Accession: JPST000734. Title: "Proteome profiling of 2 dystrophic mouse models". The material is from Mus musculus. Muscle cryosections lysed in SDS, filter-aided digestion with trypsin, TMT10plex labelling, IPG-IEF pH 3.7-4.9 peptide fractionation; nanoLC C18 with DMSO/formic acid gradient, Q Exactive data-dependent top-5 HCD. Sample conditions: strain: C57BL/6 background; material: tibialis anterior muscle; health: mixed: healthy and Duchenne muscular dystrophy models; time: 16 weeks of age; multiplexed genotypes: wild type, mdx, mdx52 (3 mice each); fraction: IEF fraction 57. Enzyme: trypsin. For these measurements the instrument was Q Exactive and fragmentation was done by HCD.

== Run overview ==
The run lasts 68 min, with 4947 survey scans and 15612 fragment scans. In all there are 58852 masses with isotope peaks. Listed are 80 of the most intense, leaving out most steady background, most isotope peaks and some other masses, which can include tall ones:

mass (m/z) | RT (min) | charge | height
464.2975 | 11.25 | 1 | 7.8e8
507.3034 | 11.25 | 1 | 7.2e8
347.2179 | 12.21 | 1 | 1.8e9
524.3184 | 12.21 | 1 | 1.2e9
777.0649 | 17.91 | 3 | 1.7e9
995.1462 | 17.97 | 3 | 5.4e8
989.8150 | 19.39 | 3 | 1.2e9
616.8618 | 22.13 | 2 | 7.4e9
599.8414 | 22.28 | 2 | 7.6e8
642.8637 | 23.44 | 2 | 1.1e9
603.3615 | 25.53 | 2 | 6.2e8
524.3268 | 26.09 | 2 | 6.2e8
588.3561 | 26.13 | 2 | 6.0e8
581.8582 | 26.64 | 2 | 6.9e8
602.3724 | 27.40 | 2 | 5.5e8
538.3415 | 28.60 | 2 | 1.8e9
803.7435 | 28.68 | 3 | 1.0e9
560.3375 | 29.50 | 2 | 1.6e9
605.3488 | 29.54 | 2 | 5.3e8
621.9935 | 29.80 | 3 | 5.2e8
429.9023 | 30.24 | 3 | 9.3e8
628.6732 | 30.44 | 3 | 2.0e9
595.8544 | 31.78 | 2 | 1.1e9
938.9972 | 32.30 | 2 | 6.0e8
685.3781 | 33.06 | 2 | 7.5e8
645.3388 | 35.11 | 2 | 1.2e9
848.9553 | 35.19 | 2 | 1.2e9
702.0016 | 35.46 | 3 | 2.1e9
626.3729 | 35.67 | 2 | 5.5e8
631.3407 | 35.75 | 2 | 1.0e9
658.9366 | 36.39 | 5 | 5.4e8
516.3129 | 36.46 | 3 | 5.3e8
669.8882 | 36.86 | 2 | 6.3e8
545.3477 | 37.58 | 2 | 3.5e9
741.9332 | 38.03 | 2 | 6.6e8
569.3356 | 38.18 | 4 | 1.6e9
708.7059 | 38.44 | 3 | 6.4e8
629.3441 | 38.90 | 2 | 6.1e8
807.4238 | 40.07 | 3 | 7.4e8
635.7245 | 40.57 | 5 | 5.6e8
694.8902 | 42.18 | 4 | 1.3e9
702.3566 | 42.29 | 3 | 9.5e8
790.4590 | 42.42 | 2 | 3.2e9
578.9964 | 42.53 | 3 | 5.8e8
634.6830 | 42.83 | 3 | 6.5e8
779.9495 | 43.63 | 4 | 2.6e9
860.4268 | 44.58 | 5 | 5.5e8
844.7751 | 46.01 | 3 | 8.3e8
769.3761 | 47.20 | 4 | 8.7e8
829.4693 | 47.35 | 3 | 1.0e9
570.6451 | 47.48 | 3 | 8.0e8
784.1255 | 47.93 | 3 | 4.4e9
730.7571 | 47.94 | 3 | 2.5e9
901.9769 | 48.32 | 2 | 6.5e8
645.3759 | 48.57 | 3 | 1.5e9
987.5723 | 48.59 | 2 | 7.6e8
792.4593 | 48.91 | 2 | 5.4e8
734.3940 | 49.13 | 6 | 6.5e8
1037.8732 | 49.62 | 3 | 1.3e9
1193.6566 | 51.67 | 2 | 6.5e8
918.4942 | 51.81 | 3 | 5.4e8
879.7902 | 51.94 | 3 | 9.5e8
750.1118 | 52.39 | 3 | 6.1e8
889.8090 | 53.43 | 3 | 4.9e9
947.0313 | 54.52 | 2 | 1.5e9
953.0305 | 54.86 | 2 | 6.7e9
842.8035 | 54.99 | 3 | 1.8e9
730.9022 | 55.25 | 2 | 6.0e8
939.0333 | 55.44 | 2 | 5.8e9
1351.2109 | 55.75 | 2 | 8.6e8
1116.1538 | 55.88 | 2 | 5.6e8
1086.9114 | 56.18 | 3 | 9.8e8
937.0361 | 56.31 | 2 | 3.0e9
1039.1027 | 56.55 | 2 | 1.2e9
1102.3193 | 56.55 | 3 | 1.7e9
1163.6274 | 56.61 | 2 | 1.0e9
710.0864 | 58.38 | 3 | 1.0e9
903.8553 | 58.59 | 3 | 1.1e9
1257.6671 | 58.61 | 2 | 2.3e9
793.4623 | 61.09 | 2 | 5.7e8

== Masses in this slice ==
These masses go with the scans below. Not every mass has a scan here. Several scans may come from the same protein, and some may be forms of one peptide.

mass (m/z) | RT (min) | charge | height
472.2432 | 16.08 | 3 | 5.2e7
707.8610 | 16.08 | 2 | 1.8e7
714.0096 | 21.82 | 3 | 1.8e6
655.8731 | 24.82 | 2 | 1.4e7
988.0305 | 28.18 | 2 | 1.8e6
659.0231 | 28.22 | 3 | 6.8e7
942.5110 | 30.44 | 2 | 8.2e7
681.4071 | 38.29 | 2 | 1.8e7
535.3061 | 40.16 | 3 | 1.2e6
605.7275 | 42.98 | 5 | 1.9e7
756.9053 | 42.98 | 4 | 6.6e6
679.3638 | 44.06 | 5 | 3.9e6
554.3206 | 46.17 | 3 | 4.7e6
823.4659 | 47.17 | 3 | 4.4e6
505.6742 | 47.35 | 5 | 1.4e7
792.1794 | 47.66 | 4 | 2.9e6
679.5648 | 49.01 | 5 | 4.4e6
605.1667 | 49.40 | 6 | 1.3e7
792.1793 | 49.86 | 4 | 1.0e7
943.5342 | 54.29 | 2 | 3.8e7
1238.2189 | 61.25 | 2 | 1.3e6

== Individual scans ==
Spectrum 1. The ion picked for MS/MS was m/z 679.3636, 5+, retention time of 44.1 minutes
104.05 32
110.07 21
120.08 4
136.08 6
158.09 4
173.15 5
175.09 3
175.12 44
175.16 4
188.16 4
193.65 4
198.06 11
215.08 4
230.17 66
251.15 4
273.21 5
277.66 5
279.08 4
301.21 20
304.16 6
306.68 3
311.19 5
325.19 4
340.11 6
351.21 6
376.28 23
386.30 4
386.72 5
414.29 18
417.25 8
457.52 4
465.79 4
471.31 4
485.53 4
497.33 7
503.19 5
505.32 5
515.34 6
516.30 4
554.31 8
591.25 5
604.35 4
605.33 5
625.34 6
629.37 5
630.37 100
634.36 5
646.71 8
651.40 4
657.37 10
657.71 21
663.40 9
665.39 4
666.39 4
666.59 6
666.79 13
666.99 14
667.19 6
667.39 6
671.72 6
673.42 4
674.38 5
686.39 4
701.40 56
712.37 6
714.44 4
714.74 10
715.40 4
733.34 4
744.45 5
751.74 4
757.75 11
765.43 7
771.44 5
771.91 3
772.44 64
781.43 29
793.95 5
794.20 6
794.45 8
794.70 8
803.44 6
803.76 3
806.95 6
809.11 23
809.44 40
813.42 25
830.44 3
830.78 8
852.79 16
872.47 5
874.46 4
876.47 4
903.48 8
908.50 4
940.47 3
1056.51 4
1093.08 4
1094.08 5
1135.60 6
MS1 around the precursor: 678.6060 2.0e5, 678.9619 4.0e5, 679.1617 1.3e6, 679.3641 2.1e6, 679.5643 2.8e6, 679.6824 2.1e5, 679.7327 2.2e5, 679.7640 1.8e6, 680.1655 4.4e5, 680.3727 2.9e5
Explained peaks:
mz,ion
175.12,y1
304.16,y2
417.25,y3
554.31,y4
277.66,y4^2+
625.34,y5
712.37,y6
813.42,y7
1056.51,y9
771.91,y11^2+
671.72,y13^3+
714.74,y14^3+
757.75,y15^3+
781.43,y16^3+
830.44,y17^3+
301.21,b1
414.29,b2
515.34,b3
630.37,b4
701.40,b5
772.44,b6
903.48,b7
158.09,y1-NH3
497.33,b3-H2O
273.21,a1
386.30,a2
744.45,a6
251.15,int(HL)
279.08,int(MM[Oxidation])
104.05,M immonium
110.07,H immonium
230.17,whole tag
830.78,y17^3+ isotope
Proposed peptides:
1. [TMT6plex]-AITDAAMM[Oxidation]AEELK[TMT6plex]K[TMT6plex]EQDTSAHLER selected as M+1 | probable

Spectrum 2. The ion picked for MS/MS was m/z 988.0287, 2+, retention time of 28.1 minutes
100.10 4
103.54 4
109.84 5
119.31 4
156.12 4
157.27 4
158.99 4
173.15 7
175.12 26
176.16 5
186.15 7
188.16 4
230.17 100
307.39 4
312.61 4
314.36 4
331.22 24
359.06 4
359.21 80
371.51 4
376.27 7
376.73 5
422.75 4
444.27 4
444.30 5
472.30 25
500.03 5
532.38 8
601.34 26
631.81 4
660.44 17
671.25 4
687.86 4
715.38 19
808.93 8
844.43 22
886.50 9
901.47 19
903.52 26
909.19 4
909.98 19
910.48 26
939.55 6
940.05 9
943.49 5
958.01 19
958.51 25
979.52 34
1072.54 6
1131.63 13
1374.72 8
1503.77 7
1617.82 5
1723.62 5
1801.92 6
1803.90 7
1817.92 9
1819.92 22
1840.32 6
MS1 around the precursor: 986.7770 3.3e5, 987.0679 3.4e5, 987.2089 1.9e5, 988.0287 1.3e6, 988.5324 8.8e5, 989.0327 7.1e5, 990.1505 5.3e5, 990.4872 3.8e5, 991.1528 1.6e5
Explained peaks:
mz,ion
175.12,y1
532.38,y2
660.44,y3
903.52,y5
1131.63,y7
1374.72,y9
687.86,y9^2+
1503.77,y10
808.93,y11^2+
359.21,b1
472.30,b2
601.34,b3
715.38,b4
844.43,b5
943.49,b6
1072.54,b7
886.50,y5-NH3
331.22,a1
444.30,a2
979.52,precursor-NH3^2+
230.17,whole tag
Proposed peptides:
1. [TMT6plex]-ELENEVENEQK[TMT6plex]R | confident

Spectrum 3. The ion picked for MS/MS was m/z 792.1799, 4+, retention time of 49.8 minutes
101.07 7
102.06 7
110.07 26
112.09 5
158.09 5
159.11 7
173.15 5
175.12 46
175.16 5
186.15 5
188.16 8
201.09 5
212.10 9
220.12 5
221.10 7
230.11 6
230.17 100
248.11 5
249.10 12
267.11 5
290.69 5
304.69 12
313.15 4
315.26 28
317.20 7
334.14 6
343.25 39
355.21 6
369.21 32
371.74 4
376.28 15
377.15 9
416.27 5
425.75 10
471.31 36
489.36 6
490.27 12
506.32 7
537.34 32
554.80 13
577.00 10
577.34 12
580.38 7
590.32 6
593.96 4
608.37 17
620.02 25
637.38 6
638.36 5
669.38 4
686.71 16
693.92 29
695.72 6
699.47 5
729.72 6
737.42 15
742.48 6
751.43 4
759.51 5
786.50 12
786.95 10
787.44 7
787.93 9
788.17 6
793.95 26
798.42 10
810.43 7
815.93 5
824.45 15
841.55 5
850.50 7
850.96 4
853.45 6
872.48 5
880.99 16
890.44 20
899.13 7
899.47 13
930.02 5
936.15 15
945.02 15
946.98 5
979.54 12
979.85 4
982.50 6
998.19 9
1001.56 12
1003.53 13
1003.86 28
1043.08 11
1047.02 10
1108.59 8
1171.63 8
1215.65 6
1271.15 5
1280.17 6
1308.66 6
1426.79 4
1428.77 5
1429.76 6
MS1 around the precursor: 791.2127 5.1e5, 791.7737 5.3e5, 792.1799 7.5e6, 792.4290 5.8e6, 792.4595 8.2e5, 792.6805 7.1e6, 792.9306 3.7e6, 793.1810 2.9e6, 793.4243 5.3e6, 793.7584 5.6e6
Explained peaks:
mz,ion
175.12,y1
759.51,y4
537.34,y7^2+
637.38,y9^2+
693.92,y10^2+
751.43,y11^2+
786.95,y12^2+
577.00,y13^3+
620.02,y14^3+
686.71,y16^3+
729.72,y17^3+
810.43,y19^3+
853.45,y20^3+
899.13,y21^3+
343.25,b1
471.31,b2
608.37,b3
304.69,b3^2+
737.42,b4
369.21,b4^2+
850.50,b5
425.75,b5^2+
979.54,b6
490.27,b6^2+
1108.59,b7
554.80,b7^2+
590.32,b8^2+
1308.66,b9
890.44,b13^2+
593.96,b13^3+
946.98,b14^2+
982.50,b15^2+
1047.02,b16^2+
158.09,y1-NH3
742.48,y4-NH3
371.74,y4-NH3^2+
841.55,y5-NH3
1271.15,y20-NH3^2+
315.26,a1
580.38,a3
787.93,precursor-NH3^4+
201.09,int(EA)
249.10,int(HE-H2O)
267.11,int(HE)
101.07,Q immonium
102.06,E immonium
110.07,H immonium
112.09,R-NH3 immonium
230.17,whole tag
577.34,y13^3+ isotope
788.17,precursor-NH3^4+ isotope
899.47,y21^3+ isotope
Proposed peptides:
1. [TMT6plex]-IQHELEEAEERADIAESQVNK[TMT6plex]LR | possible
2. [TMT6plex]-LQHELEEAEERADIAESQVNK[TMT6plex]LR | possible
I/L variants: identical fragment masses.

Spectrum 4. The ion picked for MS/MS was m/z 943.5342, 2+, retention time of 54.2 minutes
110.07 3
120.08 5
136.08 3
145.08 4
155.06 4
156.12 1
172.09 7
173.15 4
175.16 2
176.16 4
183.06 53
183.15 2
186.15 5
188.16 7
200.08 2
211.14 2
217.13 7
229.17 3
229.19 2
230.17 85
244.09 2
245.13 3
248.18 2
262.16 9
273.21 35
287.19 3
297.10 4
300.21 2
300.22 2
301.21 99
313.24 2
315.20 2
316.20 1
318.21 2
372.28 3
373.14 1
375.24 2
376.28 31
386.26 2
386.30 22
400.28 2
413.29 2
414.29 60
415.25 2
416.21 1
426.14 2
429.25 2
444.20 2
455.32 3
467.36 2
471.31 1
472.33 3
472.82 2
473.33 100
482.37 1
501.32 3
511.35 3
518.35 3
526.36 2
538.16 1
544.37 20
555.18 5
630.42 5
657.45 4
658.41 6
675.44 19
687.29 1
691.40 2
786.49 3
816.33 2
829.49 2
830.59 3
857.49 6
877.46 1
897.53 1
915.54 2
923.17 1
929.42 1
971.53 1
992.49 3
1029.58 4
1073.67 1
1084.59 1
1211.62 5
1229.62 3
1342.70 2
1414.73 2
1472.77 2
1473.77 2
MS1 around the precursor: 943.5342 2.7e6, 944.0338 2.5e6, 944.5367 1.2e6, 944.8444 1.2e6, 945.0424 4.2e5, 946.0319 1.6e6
Explained peaks:
mz,ion
376.28,y1
473.33,y2
544.37,y3
657.45,y4
1229.62,b8
1342.70,b9
455.32,y2-H2O
526.36,y3-H2O
110.07,H immonium
230.17,whole tag
Proposed peptides:
1. [TMT6plex]-VM[Oxidation]H[Oxidation]ETVRDLAPK[TMT6plex] | unlikely

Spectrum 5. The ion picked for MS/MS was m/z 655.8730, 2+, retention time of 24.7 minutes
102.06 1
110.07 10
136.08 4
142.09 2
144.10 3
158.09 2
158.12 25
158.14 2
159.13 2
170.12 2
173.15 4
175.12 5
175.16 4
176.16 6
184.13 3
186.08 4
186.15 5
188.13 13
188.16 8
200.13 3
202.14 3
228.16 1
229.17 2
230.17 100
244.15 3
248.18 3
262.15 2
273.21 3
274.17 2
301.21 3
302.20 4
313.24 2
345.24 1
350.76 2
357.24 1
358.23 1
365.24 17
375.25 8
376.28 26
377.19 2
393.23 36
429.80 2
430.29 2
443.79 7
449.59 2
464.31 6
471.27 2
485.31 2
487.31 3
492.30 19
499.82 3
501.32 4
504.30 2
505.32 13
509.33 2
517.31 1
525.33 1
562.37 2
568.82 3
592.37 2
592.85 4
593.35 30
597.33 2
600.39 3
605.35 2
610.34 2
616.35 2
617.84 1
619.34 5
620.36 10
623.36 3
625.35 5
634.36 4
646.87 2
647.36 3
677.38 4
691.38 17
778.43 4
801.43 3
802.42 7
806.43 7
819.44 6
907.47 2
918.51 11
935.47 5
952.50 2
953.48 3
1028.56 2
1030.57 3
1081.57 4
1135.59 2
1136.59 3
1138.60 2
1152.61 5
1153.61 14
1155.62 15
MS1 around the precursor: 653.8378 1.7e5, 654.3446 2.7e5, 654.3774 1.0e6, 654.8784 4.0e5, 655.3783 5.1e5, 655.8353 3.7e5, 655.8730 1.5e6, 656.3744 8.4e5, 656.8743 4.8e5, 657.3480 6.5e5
Explained peaks:
mz,ion
376.28,y1
505.32,y2
634.36,y3
691.38,y4
819.44,y5
918.51,y6
393.23,b1
492.30,b2
620.36,b3
677.38,b4
806.43,b5
935.47,b6
487.31,y2-H2O
616.35,y3-H2O
801.43,y5-H2O
802.42,y5-NH3
365.24,a1
464.31,a2
592.37,a3
778.43,a5
907.47,a6
646.87,precursor-H2O^2+
647.36,precursor-NH3^2+
102.06,E immonium
136.08,Y immonium
230.17,whole tag
Proposed peptides:
1. [TMT6plex]-YVQGEEK[TMT6plex] | confident

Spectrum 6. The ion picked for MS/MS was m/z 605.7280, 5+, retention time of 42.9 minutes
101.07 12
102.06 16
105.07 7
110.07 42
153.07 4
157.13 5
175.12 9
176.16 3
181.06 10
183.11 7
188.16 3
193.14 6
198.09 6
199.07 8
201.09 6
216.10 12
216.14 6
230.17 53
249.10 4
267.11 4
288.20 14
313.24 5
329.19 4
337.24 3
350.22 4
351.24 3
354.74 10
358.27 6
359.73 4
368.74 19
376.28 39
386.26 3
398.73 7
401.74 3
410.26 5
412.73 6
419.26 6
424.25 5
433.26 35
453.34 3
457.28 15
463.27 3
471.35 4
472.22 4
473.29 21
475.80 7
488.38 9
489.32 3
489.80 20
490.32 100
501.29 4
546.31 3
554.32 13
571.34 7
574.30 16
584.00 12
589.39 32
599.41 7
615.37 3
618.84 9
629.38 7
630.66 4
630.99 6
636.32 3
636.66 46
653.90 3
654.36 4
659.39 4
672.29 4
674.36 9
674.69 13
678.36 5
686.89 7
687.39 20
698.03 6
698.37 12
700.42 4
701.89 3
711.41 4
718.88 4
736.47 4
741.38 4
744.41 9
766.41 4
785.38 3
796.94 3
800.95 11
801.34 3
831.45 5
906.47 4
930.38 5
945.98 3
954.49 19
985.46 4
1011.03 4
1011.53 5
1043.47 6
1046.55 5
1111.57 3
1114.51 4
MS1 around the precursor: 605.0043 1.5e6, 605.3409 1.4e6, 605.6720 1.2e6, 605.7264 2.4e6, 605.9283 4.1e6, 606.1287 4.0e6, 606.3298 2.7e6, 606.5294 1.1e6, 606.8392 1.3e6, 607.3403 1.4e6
Explained peaks:
mz,ion
376.28,y1
490.32,y2
589.39,y3
358.27,b1
471.35,b2
599.41,b3
736.47,b4
368.74,b4^2+
433.26,b5^2+
489.80,b6^2+
554.32,b7^2+
618.84,b8^2+
654.36,b9^2+
718.88,b10^2+
954.49,b14^2+
636.66,b14^3+
1011.03,b15^2+
674.36,b15^3+
1046.55,b16^2+
698.03,b16^3+
473.29,y2-NH3
700.42,y4-NH3
453.34,b2-H2O
359.73,b4-H2O^2+
424.25,b5-H2O^2+
945.98,b14-NH3^2+
198.09,int(SQ-H2O)
201.09,int(EA)
216.10,int(SQ)
249.10,int(HE-H2O)
267.11,int(HE)
472.22,int(ERAD)
101.07,Q immonium
102.06,E immonium
110.07,H immonium
230.17,whole tag
674.69,b15^3+ isotope
698.37,b16^3+ isotope
1011.53,b15^2+ isotope
Proposed peptides:
1. [TMT6plex]-KIQHELEEAEERADIAESQVNK[TMT6plex] | probable

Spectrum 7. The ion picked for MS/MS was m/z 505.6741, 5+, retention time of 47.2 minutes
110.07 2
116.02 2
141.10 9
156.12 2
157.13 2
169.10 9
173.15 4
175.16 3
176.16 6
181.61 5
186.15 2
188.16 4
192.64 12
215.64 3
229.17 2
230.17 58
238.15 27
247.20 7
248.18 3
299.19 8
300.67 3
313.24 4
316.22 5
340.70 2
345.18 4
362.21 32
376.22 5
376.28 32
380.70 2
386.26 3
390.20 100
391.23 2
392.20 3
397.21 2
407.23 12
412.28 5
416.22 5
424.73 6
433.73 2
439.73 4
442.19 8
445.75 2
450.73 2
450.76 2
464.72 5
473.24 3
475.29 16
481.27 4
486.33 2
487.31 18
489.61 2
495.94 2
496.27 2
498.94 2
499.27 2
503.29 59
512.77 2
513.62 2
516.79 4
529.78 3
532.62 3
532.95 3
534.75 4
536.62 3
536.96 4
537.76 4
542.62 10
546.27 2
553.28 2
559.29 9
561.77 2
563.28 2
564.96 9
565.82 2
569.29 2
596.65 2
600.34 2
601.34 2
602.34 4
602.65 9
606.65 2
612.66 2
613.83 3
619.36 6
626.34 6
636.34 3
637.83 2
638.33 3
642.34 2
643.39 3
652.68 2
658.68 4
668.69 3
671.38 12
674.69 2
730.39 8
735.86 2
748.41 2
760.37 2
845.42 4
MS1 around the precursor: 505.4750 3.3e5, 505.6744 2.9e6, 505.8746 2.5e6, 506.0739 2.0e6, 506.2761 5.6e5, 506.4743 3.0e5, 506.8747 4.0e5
Explained peaks:
mz,ion
376.28,y1
619.36,y3
534.75,y7^2+
513.62,y9^3+
542.62,y10^3+
642.34,y13^3+
674.69,y14^3+
390.20,b1
503.29,b2
600.34,b3
671.38,b4
486.33,y2-H2O
487.31,y2-NH3
602.34,y3-NH3
442.19,y5-NH3^2+
362.21,a1
475.29,a2
643.39,a4
141.10,int(PA-CO)
169.10,int(PA)
397.21,int(PALD)
230.17,whole tag
Proposed peptides:
1. [TMT6plex]-C[Carbamidomethyl]IPALDSLK[TMT6plex]PANEDQK[TMT6plex] + a calcium ion in place of two protons (+37.947 Da) (site open) | probable

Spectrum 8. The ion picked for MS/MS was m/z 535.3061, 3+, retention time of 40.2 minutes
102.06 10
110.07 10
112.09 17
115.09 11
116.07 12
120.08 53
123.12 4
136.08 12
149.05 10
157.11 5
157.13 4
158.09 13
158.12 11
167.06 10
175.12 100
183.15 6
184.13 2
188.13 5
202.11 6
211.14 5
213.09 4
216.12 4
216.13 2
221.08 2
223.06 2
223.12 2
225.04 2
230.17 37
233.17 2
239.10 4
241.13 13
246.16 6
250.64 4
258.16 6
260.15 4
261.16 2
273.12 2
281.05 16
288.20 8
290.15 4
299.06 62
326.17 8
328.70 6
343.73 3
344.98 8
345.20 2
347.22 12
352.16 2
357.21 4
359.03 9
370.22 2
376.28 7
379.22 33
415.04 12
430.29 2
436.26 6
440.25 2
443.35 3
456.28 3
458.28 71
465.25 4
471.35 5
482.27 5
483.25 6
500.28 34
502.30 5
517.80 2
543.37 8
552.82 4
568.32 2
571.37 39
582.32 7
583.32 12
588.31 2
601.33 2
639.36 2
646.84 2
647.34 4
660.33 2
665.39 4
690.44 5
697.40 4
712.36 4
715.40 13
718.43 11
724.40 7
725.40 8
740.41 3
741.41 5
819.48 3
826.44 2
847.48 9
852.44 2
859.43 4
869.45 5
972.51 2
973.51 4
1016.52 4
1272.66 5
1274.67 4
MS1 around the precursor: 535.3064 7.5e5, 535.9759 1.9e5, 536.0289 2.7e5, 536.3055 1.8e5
Explained peaks:
mz,ion
175.12,y1
290.15,y2
500.28,y4
250.64,y4^2+
328.70,y5^2+
379.22,y6^2+
458.28,b1
571.37,b2
718.43,b3
847.48,b4
552.82,b6^2+
715.40,b9^2+
157.11,y1-H2O
158.09,y1-NH3
273.12,y2-NH3
482.27,y4-H2O
483.25,y4-NH3
639.36,y5-NH3
740.41,y6-NH3
370.22,y6-H2O^2+
869.45,y7-NH3
1016.52,y8-NH3
430.29,a1
543.37,a2
690.44,a3
819.48,a4
183.15,int(PL-CO)
211.14,int(PL)
233.17,int(LF-CO)
258.16,int(TR)
261.16,int(LF)
326.17,int(PLD)
102.06,E immonium
112.09,R-NH3 immonium
120.08,F immonium
230.17,whole tag
Proposed peptides:
1. [TMT6plex]-K[Succinyl]LFETRPLDR | probable

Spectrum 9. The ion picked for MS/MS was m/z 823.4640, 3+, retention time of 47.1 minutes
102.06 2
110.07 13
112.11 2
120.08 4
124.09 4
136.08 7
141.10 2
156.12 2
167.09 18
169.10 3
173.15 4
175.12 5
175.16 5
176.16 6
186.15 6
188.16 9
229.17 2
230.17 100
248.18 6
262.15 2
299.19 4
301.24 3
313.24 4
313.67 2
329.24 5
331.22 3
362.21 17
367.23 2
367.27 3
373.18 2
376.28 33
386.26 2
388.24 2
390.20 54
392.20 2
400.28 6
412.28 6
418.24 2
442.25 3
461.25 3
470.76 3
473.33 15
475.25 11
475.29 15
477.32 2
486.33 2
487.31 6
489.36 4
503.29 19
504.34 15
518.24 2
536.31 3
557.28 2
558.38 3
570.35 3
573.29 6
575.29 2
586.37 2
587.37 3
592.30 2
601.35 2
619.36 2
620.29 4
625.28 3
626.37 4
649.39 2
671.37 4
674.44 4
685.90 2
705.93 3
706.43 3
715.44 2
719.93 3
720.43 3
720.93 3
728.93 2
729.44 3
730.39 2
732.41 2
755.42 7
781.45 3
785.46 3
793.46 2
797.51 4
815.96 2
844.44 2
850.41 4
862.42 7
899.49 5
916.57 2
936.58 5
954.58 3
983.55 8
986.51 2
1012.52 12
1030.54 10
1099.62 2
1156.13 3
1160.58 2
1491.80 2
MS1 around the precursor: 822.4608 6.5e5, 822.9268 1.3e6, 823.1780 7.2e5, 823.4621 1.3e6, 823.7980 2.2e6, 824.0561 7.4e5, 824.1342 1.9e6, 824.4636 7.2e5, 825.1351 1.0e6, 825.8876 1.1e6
Explained peaks:
mz,ion
376.28,y1
504.34,y2
601.35,y3
730.39,y4
844.44,y5
1012.52,y7
785.46,y10^2+
983.55,y14^2+
390.20,b1
503.29,b2
671.37,b4
899.49,b6
986.51,b7
728.93,b9^2+
486.33,y2-H2O
487.31,y2-NH3
719.93,b9-H2O^2+
362.21,a1
475.29,a2
558.38,int(SLK[TMT6plex])
102.06,E immonium
230.17,whole tag
720.43,b9-H2O^2+ isotope
720.93,b9-H2O^2+ 2nd isotope
729.44,b9^2+ isotope
Proposed peptides:
1. [TMT6plex]-C[Carbamidomethyl]IPALDSLK[TMT6plex]PANED[Dehydrated]QK[TMT6plex] | possible
2. [TMT6plex]-C[Carbamidomethyl]IPALDSLK[TMT6plex]PANE[Dehydrated]DQK[TMT6plex] | possible
Too few site-determining ions to place the modification firmly.

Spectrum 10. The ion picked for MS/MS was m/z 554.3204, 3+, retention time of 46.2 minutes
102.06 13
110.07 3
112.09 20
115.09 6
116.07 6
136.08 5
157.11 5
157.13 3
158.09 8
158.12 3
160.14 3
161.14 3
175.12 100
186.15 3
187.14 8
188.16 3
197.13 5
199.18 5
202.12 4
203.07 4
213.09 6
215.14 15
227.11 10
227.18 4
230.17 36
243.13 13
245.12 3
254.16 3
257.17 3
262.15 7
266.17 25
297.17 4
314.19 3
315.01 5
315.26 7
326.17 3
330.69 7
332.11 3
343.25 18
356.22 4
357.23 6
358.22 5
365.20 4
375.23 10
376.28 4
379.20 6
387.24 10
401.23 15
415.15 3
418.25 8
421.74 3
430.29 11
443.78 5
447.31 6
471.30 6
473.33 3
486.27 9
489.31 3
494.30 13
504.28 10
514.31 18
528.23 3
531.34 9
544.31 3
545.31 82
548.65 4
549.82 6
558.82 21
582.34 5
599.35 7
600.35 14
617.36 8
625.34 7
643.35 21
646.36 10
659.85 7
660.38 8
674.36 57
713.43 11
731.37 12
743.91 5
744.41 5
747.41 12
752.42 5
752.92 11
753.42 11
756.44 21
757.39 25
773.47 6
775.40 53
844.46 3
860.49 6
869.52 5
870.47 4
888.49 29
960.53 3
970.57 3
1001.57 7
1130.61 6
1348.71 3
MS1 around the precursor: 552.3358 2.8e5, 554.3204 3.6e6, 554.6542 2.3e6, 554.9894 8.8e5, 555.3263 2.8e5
Explained peaks:
mz,ion
175.12,y1
418.25,y3
531.34,y4
266.17,y4^2+
660.38,y5
330.69,y5^2+
773.47,y6
387.24,y6^2+
443.78,y7^2+
494.30,y8^2+
558.82,y9^2+
659.85,y11^2+
343.25,b1
430.29,b2
545.31,b3
674.36,b4
775.40,b5
888.49,b6
1001.57,b7
1130.61,b8
157.11,y1-H2O
158.09,y1-NH3
314.19,y2-NH3
401.23,y3-NH3
514.31,y4-NH3
257.17,y4-H2O^2+
643.35,y5-NH3
756.44,y6-NH3
869.52,y7-NH3
970.57,y8-NH3
549.82,y9-H2O^2+
757.39,b5-H2O
870.47,b6-H2O
315.26,a1
646.36,a4
747.41,a5
860.49,a6
548.65,precursor-NH3^3+
187.14,int(TL-CO)
197.13,int(TL-H2O)
199.18,int(LL-CO)
203.07,int(SD)
215.14,int(TL)
227.18,int(LL)
243.13,int(LE)
332.11,int(SDE)
356.22,int(LLE)
357.23,int(ISR)
486.27,int(EISR)
102.06,E immonium
112.09,R-NH3 immonium
230.17,whole tag
Proposed peptides:
1. [TMT6plex]-LSDETLLEISRR | confident

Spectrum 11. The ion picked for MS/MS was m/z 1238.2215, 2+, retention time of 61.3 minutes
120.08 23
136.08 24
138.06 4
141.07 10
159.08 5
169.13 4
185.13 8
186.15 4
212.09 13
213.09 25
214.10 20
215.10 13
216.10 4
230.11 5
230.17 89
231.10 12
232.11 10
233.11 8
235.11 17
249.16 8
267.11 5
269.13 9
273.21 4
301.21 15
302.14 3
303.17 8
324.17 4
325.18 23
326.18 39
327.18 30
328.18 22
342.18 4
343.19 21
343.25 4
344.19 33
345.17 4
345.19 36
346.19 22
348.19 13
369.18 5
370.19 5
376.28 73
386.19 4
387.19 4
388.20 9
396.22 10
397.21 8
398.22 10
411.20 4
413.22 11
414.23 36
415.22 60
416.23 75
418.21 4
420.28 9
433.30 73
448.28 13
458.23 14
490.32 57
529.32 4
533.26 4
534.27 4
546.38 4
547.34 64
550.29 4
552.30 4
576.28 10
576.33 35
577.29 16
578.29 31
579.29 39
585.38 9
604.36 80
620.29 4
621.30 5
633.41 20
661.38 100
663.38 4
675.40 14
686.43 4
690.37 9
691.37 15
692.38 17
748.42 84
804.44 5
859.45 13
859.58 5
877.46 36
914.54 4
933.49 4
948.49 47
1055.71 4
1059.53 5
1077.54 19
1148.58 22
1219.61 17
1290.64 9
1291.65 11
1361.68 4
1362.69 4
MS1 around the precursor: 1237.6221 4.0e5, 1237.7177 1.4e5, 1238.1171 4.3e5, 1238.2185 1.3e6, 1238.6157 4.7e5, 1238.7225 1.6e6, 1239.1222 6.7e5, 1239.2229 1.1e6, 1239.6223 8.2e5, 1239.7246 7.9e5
Explained peaks:
mz,ion
376.28,y1
433.30,y2
546.38,y3
633.41,y4
859.58,y6
1055.71,y8
585.38,y9^2+
301.21,b1
448.28,b2
576.33,b3
675.40,b4
273.21,a1
420.28,a2
120.08,F immonium
230.17,whole tag
Proposed peptides:
1. [TMT6plex]-AFQVLM[Oxidation]ELENPVLISLGK[TMT6plex] | confident

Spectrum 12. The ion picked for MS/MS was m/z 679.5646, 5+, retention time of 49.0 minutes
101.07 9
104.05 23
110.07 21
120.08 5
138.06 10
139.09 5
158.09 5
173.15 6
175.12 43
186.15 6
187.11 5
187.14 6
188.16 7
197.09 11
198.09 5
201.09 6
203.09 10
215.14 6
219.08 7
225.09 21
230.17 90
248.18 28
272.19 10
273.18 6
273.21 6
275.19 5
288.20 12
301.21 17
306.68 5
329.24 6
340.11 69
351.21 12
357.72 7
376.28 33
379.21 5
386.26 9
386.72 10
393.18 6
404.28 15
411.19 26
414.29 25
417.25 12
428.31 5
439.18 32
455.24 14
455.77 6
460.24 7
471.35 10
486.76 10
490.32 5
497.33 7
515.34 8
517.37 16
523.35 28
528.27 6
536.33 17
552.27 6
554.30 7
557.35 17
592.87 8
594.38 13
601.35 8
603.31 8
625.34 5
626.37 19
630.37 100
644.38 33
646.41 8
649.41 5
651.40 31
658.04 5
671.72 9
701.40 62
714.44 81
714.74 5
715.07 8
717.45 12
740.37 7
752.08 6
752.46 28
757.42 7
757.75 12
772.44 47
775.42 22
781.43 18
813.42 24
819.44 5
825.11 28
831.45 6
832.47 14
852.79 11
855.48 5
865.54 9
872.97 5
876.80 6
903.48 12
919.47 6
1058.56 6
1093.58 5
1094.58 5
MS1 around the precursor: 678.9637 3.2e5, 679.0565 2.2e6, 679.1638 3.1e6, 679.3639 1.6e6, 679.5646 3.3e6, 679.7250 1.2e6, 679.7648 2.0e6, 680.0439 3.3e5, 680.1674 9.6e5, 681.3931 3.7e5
Explained peaks:
mz,ion
175.12,y1
417.25,y3
554.30,y4
625.34,y5
813.42,y7
671.72,y13^3+
714.74,y14^3+
757.75,y15^3+
781.43,y16^3+
825.11,y17^3+
301.21,b1
414.29,b2
515.34,b3
630.37,b4
701.40,b5
772.44,b6
919.47,b7
158.09,y1-NH3
497.33,b3-H2O
855.48,b7-CH4SO
273.21,a1
101.07,Q immonium
104.05,M immonium
110.07,H immonium
230.17,whole tag
715.07,y14^3+ isotope
Proposed peptides:
1. [TMT6plex]-AITDAAM[Oxidation]MAEELK[TMT6plex]K[TMT6plex]EQDTSAHLER selected as M+2 | possible
2. [TMT6plex]-AITDAAMM[Oxidation]AEELK[TMT6plex]K[TMT6plex]EQDTSAHLER selected as M+2 | possible
Too few site-determining ions to place the modification firmly.

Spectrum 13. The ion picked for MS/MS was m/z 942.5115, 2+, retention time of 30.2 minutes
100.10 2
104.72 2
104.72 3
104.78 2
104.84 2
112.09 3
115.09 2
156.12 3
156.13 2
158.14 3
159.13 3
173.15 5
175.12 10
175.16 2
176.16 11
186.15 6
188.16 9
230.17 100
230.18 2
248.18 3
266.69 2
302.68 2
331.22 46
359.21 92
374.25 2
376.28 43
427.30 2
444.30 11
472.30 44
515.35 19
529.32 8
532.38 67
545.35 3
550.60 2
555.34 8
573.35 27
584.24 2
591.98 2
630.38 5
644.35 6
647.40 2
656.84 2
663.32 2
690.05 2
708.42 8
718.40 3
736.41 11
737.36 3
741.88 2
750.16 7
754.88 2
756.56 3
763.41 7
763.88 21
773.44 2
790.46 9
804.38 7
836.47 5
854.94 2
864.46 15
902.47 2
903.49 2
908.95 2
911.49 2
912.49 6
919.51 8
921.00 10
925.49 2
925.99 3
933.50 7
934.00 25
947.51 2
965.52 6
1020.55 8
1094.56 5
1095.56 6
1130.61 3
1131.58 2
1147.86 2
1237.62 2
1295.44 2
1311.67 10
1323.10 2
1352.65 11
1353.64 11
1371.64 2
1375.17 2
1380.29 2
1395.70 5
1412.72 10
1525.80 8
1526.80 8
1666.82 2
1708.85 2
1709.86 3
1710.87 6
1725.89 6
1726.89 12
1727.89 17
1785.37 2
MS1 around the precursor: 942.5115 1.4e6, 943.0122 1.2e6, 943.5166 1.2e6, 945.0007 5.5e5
Explained peaks:
mz,ion
376.28,y1
532.38,y2
647.40,y3
790.46,y4
919.51,y5
1020.55,y6
1311.67,y8
1412.72,y9
1525.80,y10
763.41,y10^2+
359.21,b1
472.30,b2
573.35,b3
736.41,b4
864.46,b5
965.52,b6
1094.56,b7
1237.62,b8
1352.65,b9
754.88,b10^2+
515.35,y2-NH3
630.38,y3-NH3
773.44,y4-NH3
902.47,y5-NH3
1130.61,y7-H2O
1131.58,y7-NH3
1395.70,y9-NH3
555.34,b3-H2O
718.40,b4-H2O
947.51,b6-H2O
331.22,a1
444.30,a2
545.35,a3
708.42,a4
836.47,a5
933.50,precursor-H2O^2+
934.00,precursor-NH3^2+
112.09,R-NH3 immonium
230.17,whole tag
1095.56,b7 isotope
1526.80,y10 isotope
Proposed peptides:
1. [TMT6plex]-ELTYQTEE[Methyl]DRK[TMT6plex] | probable

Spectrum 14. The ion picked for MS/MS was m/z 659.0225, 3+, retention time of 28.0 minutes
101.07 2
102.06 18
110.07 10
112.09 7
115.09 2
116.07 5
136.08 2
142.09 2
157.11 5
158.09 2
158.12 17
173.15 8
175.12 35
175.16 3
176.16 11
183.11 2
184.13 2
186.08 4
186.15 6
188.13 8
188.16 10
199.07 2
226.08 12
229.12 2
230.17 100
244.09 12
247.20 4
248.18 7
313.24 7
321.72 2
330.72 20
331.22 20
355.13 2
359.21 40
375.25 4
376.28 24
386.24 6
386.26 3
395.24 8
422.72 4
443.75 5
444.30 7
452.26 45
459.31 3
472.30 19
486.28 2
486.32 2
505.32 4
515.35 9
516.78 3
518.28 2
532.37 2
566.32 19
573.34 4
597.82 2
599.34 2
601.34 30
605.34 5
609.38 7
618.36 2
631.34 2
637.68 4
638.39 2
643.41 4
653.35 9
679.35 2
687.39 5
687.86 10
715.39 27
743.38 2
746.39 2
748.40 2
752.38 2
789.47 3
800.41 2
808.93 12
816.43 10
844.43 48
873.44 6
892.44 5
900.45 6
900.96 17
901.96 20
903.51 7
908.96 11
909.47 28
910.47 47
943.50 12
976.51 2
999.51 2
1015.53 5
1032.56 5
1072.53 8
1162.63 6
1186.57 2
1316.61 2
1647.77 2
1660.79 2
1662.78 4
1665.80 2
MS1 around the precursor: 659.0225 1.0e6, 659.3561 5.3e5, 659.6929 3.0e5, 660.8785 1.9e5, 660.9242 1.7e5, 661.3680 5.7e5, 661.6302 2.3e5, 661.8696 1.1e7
The same neutral mass as scan 2, in a different charge state and at about the same time. The peaks in common include scan 2's b5, b6, b7, y1, y2, y5, y9^2+ and y11^2+.
Explained peaks:
mz,ion
175.12,y1
532.37,y2
330.72,y3^2+
789.47,y4
395.24,y4^2+
903.51,y5
452.26,y5^2+
1032.56,y6
516.78,y6^2+
566.32,y7^2+
687.86,y9^2+
752.38,y10^2+
808.93,y11^2+
359.21,b1
472.30,b2
601.34,b3
715.39,b4
844.43,b5
943.50,b6
1072.53,b7
1186.57,b8
157.11,y1-H2O
158.09,y1-NH3
515.35,y2-NH3
643.41,y3-NH3
386.24,y4-H2O^2+
443.75,y5-NH3^2+
1015.53,y6-NH3
679.35,y9-NH3^2+
743.38,y10-H2O^2+
800.41,y11-NH3^2+
331.22,a1
444.30,a2
573.34,a3
687.39,a4
816.43,a5
653.35,precursor-NH3^3+
226.08,int(EN-H2O)
229.12,int(EV)
244.09,int(EN)
486.32,int(QK[TMT6plex])
101.07,Q immonium
102.06,E immonium
112.09,R-NH3 immonium
230.17,whole tag
Proposed peptides:
1. [TMT6plex]-ELENEVENEQK[TMT6plex]R | confident

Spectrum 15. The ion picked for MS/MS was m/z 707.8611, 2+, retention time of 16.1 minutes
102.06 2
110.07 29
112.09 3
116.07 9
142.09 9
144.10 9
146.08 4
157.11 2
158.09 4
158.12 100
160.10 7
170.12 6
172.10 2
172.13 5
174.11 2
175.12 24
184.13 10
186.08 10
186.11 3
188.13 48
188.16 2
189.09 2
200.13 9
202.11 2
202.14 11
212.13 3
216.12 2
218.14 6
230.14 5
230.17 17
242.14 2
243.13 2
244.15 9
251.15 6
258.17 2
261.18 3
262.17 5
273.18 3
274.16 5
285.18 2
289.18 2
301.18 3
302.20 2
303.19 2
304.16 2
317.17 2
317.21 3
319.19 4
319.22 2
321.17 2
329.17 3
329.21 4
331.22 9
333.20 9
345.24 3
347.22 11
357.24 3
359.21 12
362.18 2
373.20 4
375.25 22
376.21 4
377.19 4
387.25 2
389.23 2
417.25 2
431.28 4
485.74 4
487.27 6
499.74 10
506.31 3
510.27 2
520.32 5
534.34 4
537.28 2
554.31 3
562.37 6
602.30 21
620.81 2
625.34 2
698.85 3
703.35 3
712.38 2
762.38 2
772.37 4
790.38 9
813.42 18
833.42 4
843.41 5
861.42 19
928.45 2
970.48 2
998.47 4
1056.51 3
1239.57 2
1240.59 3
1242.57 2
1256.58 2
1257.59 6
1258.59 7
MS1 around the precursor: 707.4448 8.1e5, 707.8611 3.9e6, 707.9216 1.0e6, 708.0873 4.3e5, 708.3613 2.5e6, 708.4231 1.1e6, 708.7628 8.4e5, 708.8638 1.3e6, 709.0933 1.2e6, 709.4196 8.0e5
Explained peaks:
mz,ion
175.12,y1
304.16,y2
417.25,y3
554.31,y4
625.34,y5
712.38,y6
813.42,y7
928.45,y8
1056.51,y9
359.21,b1
487.27,b2
602.30,b3
703.35,b4
790.38,b5
861.42,b6
998.47,b7
499.74,b7^2+
620.81,b9^2+
157.11,y1-H2O
158.09,y1-NH3
537.28,y4-NH3
772.37,b5-H2O
843.41,b6-H2O
331.22,a1
762.38,a5
833.42,a6
970.48,a7
698.85,precursor-H2O^2+
102.06,E immonium
110.07,H immonium
112.09,R-NH3 immonium
230.17,whole tag
Proposed peptides:
1. [TMT6plex]-EQDTSAHLER | confident

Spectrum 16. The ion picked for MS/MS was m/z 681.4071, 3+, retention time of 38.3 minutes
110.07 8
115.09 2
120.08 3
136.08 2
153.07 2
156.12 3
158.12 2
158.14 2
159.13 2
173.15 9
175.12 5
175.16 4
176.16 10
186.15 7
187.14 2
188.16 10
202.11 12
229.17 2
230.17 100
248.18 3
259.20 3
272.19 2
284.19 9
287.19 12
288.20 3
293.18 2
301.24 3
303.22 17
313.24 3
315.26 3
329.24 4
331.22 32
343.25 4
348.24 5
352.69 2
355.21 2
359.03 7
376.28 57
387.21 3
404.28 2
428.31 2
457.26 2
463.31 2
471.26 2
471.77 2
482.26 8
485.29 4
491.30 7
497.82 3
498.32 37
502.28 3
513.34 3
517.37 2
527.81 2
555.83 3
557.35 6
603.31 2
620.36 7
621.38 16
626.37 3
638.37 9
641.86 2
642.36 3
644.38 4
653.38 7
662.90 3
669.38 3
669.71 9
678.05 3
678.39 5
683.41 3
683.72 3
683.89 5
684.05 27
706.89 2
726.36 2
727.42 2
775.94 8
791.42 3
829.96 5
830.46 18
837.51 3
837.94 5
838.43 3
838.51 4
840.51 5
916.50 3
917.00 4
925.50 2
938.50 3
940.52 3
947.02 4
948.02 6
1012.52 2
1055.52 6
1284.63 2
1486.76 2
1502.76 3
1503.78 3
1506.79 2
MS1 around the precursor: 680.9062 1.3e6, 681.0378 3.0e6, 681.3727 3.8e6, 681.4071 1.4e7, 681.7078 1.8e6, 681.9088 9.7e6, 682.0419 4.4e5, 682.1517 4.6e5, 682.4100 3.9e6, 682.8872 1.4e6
Explained peaks: no assignments
Proposed peptides: no confident match

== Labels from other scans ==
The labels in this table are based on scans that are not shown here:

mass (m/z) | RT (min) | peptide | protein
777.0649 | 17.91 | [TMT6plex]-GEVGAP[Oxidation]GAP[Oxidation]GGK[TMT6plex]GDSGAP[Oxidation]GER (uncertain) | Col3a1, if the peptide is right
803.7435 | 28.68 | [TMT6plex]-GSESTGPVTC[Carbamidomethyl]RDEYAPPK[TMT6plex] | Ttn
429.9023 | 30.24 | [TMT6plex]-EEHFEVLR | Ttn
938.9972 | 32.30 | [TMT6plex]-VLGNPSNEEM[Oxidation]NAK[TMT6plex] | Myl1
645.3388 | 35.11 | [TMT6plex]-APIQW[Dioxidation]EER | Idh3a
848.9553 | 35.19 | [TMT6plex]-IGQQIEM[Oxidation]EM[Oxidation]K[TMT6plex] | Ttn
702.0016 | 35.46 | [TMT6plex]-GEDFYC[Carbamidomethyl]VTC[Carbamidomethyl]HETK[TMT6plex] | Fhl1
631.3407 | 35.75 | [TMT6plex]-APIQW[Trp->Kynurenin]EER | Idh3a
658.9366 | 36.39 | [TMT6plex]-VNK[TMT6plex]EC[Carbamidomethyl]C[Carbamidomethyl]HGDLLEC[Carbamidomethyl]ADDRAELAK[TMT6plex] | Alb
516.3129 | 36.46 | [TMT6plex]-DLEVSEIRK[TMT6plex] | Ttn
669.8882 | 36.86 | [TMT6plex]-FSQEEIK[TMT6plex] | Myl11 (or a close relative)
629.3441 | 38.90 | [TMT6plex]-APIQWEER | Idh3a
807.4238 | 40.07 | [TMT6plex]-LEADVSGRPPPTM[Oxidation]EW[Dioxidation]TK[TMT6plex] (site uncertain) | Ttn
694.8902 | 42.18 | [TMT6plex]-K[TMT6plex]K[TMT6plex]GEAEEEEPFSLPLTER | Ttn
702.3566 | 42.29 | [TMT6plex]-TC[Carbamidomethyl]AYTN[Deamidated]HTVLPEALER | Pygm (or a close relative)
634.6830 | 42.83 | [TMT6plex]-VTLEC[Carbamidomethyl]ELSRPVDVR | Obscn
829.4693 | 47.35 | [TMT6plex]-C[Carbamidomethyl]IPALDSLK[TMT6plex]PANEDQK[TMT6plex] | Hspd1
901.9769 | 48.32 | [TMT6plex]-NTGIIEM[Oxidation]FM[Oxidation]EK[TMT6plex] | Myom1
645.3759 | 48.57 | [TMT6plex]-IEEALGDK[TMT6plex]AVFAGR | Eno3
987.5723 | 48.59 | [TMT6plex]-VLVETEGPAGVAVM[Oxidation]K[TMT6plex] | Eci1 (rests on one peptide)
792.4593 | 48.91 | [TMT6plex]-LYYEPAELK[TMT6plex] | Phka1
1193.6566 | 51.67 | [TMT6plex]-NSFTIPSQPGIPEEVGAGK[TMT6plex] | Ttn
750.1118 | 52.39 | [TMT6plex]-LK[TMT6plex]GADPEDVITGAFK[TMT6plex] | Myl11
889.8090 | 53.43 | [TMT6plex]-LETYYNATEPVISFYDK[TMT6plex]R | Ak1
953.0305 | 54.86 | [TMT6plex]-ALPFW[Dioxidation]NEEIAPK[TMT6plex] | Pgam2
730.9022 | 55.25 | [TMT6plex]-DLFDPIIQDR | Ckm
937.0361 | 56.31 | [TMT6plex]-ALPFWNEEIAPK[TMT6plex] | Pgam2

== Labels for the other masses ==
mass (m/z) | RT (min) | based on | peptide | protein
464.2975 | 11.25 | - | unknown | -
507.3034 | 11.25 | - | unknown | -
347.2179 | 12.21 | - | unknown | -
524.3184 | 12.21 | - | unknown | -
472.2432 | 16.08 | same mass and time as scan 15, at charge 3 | [TMT6plex]-EQDTSAHLER | Myh4 (or a close relative)
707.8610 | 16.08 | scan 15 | [TMT6plex]-EQDTSAHLER | Myh4 (or a close relative)
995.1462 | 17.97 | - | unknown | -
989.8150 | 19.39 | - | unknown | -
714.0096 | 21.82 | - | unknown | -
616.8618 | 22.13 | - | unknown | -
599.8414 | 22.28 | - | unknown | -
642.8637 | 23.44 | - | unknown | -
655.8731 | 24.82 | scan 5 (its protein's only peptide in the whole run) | [TMT6plex]-YVQGEEK[TMT6plex] | CEFIP (rests on one peptide)
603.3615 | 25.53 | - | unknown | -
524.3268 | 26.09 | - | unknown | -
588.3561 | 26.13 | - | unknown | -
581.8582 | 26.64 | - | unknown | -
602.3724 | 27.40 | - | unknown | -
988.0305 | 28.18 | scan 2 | [TMT6plex]-ELENEVENEQK[TMT6plex]R | Myh4
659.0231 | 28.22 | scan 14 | [TMT6plex]-ELENEVENEQK[TMT6plex]R | Myh4
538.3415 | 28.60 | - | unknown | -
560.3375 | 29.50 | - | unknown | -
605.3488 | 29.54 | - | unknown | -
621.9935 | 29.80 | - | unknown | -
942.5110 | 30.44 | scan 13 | [TMT6plex]-ELTYQTEE[Methyl]DRK[TMT6plex] | Myh4 (or a close relative)
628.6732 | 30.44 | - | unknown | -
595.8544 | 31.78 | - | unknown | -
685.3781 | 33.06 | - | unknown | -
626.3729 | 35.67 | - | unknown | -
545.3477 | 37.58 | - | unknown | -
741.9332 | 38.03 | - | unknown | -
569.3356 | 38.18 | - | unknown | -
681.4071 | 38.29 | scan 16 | unknown | -
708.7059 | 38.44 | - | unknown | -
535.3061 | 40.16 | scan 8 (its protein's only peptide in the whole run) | [TMT6plex]-K[Succinyl]LFETRPLDR | Xirp1 (rests on one peptide)
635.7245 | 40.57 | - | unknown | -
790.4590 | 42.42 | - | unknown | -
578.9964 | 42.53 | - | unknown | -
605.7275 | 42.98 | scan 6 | [TMT6plex]-KIQHELEEAEERADIAESQVNK[TMT6plex] | Myh4 (or a close relative)
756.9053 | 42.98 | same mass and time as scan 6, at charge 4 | [TMT6plex]-KIQHELEEAEERADIAESQVNK[TMT6plex] | Myh4 (or a close relative)
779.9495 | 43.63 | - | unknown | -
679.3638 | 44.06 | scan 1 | [TMT6plex]-AITDAAMM[Oxidation]AEELK[TMT6plex]K[TMT6plex]EQDTSAHLER selected as M+1 | Myh4 (or a close relative)
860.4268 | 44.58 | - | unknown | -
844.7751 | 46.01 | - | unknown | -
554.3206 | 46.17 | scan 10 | [TMT6plex]-LSDETLLEISRR | Hk2
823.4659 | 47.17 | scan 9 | [TMT6plex]-C[Carbamidomethyl]IPALDSLK[TMT6plex]PANED[Dehydrated]QK[TMT6plex] (site uncertain) | Hspd1
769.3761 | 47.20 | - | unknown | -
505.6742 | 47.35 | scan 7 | [TMT6plex]-C[Carbamidomethyl]IPALDSLK[TMT6plex]PANEDQK[TMT6plex] + a calcium ion in place of two protons (+37.947 Da) (site open) | Hspd1
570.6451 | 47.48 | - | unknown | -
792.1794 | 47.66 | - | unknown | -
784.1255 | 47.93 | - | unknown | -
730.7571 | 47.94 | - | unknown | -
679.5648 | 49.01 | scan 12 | [TMT6plex]-AITDAAM[Oxidation]MAEELK[TMT6plex]K[TMT6plex]EQDTSAHLER selected as M+2 (site uncertain) | Myh4 (or a close relative)
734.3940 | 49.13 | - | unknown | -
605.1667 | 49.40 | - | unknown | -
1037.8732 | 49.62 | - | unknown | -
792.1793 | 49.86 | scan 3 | [TMT6plex]-IQHELEEAEERADIAESQVNK[TMT6plex]LR (I or L uncertain) | Myh4 (or a close relative)
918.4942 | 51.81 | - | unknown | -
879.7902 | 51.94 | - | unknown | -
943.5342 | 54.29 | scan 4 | [TMT6plex]-VM[Oxidation]H[Oxidation]ETVRDLAPK[TMT6plex] (only a guess) | Hk2, if the peptide is right
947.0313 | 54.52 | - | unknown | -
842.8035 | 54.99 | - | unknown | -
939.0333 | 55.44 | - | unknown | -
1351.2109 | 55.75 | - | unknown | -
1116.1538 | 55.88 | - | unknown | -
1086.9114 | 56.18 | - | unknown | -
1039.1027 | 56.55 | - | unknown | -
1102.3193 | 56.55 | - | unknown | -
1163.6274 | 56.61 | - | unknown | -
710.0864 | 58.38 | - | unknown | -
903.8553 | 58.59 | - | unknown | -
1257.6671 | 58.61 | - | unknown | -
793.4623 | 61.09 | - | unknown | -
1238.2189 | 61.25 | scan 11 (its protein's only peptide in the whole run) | [TMT6plex]-AFQVLM[Oxidation]ELENPVLISLGK[TMT6plex] | Lhpp (rests on one peptide)

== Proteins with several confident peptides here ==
- Scans 1, 2, 3, 6, 12, 13, 14 and 15: 6 peptides of Myosin-4 (Myh4, Q5SX39). These scans cover residues 1762-1785, 1825-1836, 1853-1863 and 1902-1925 of its 1939 residues. 5 of the peptides could also come from a close relative.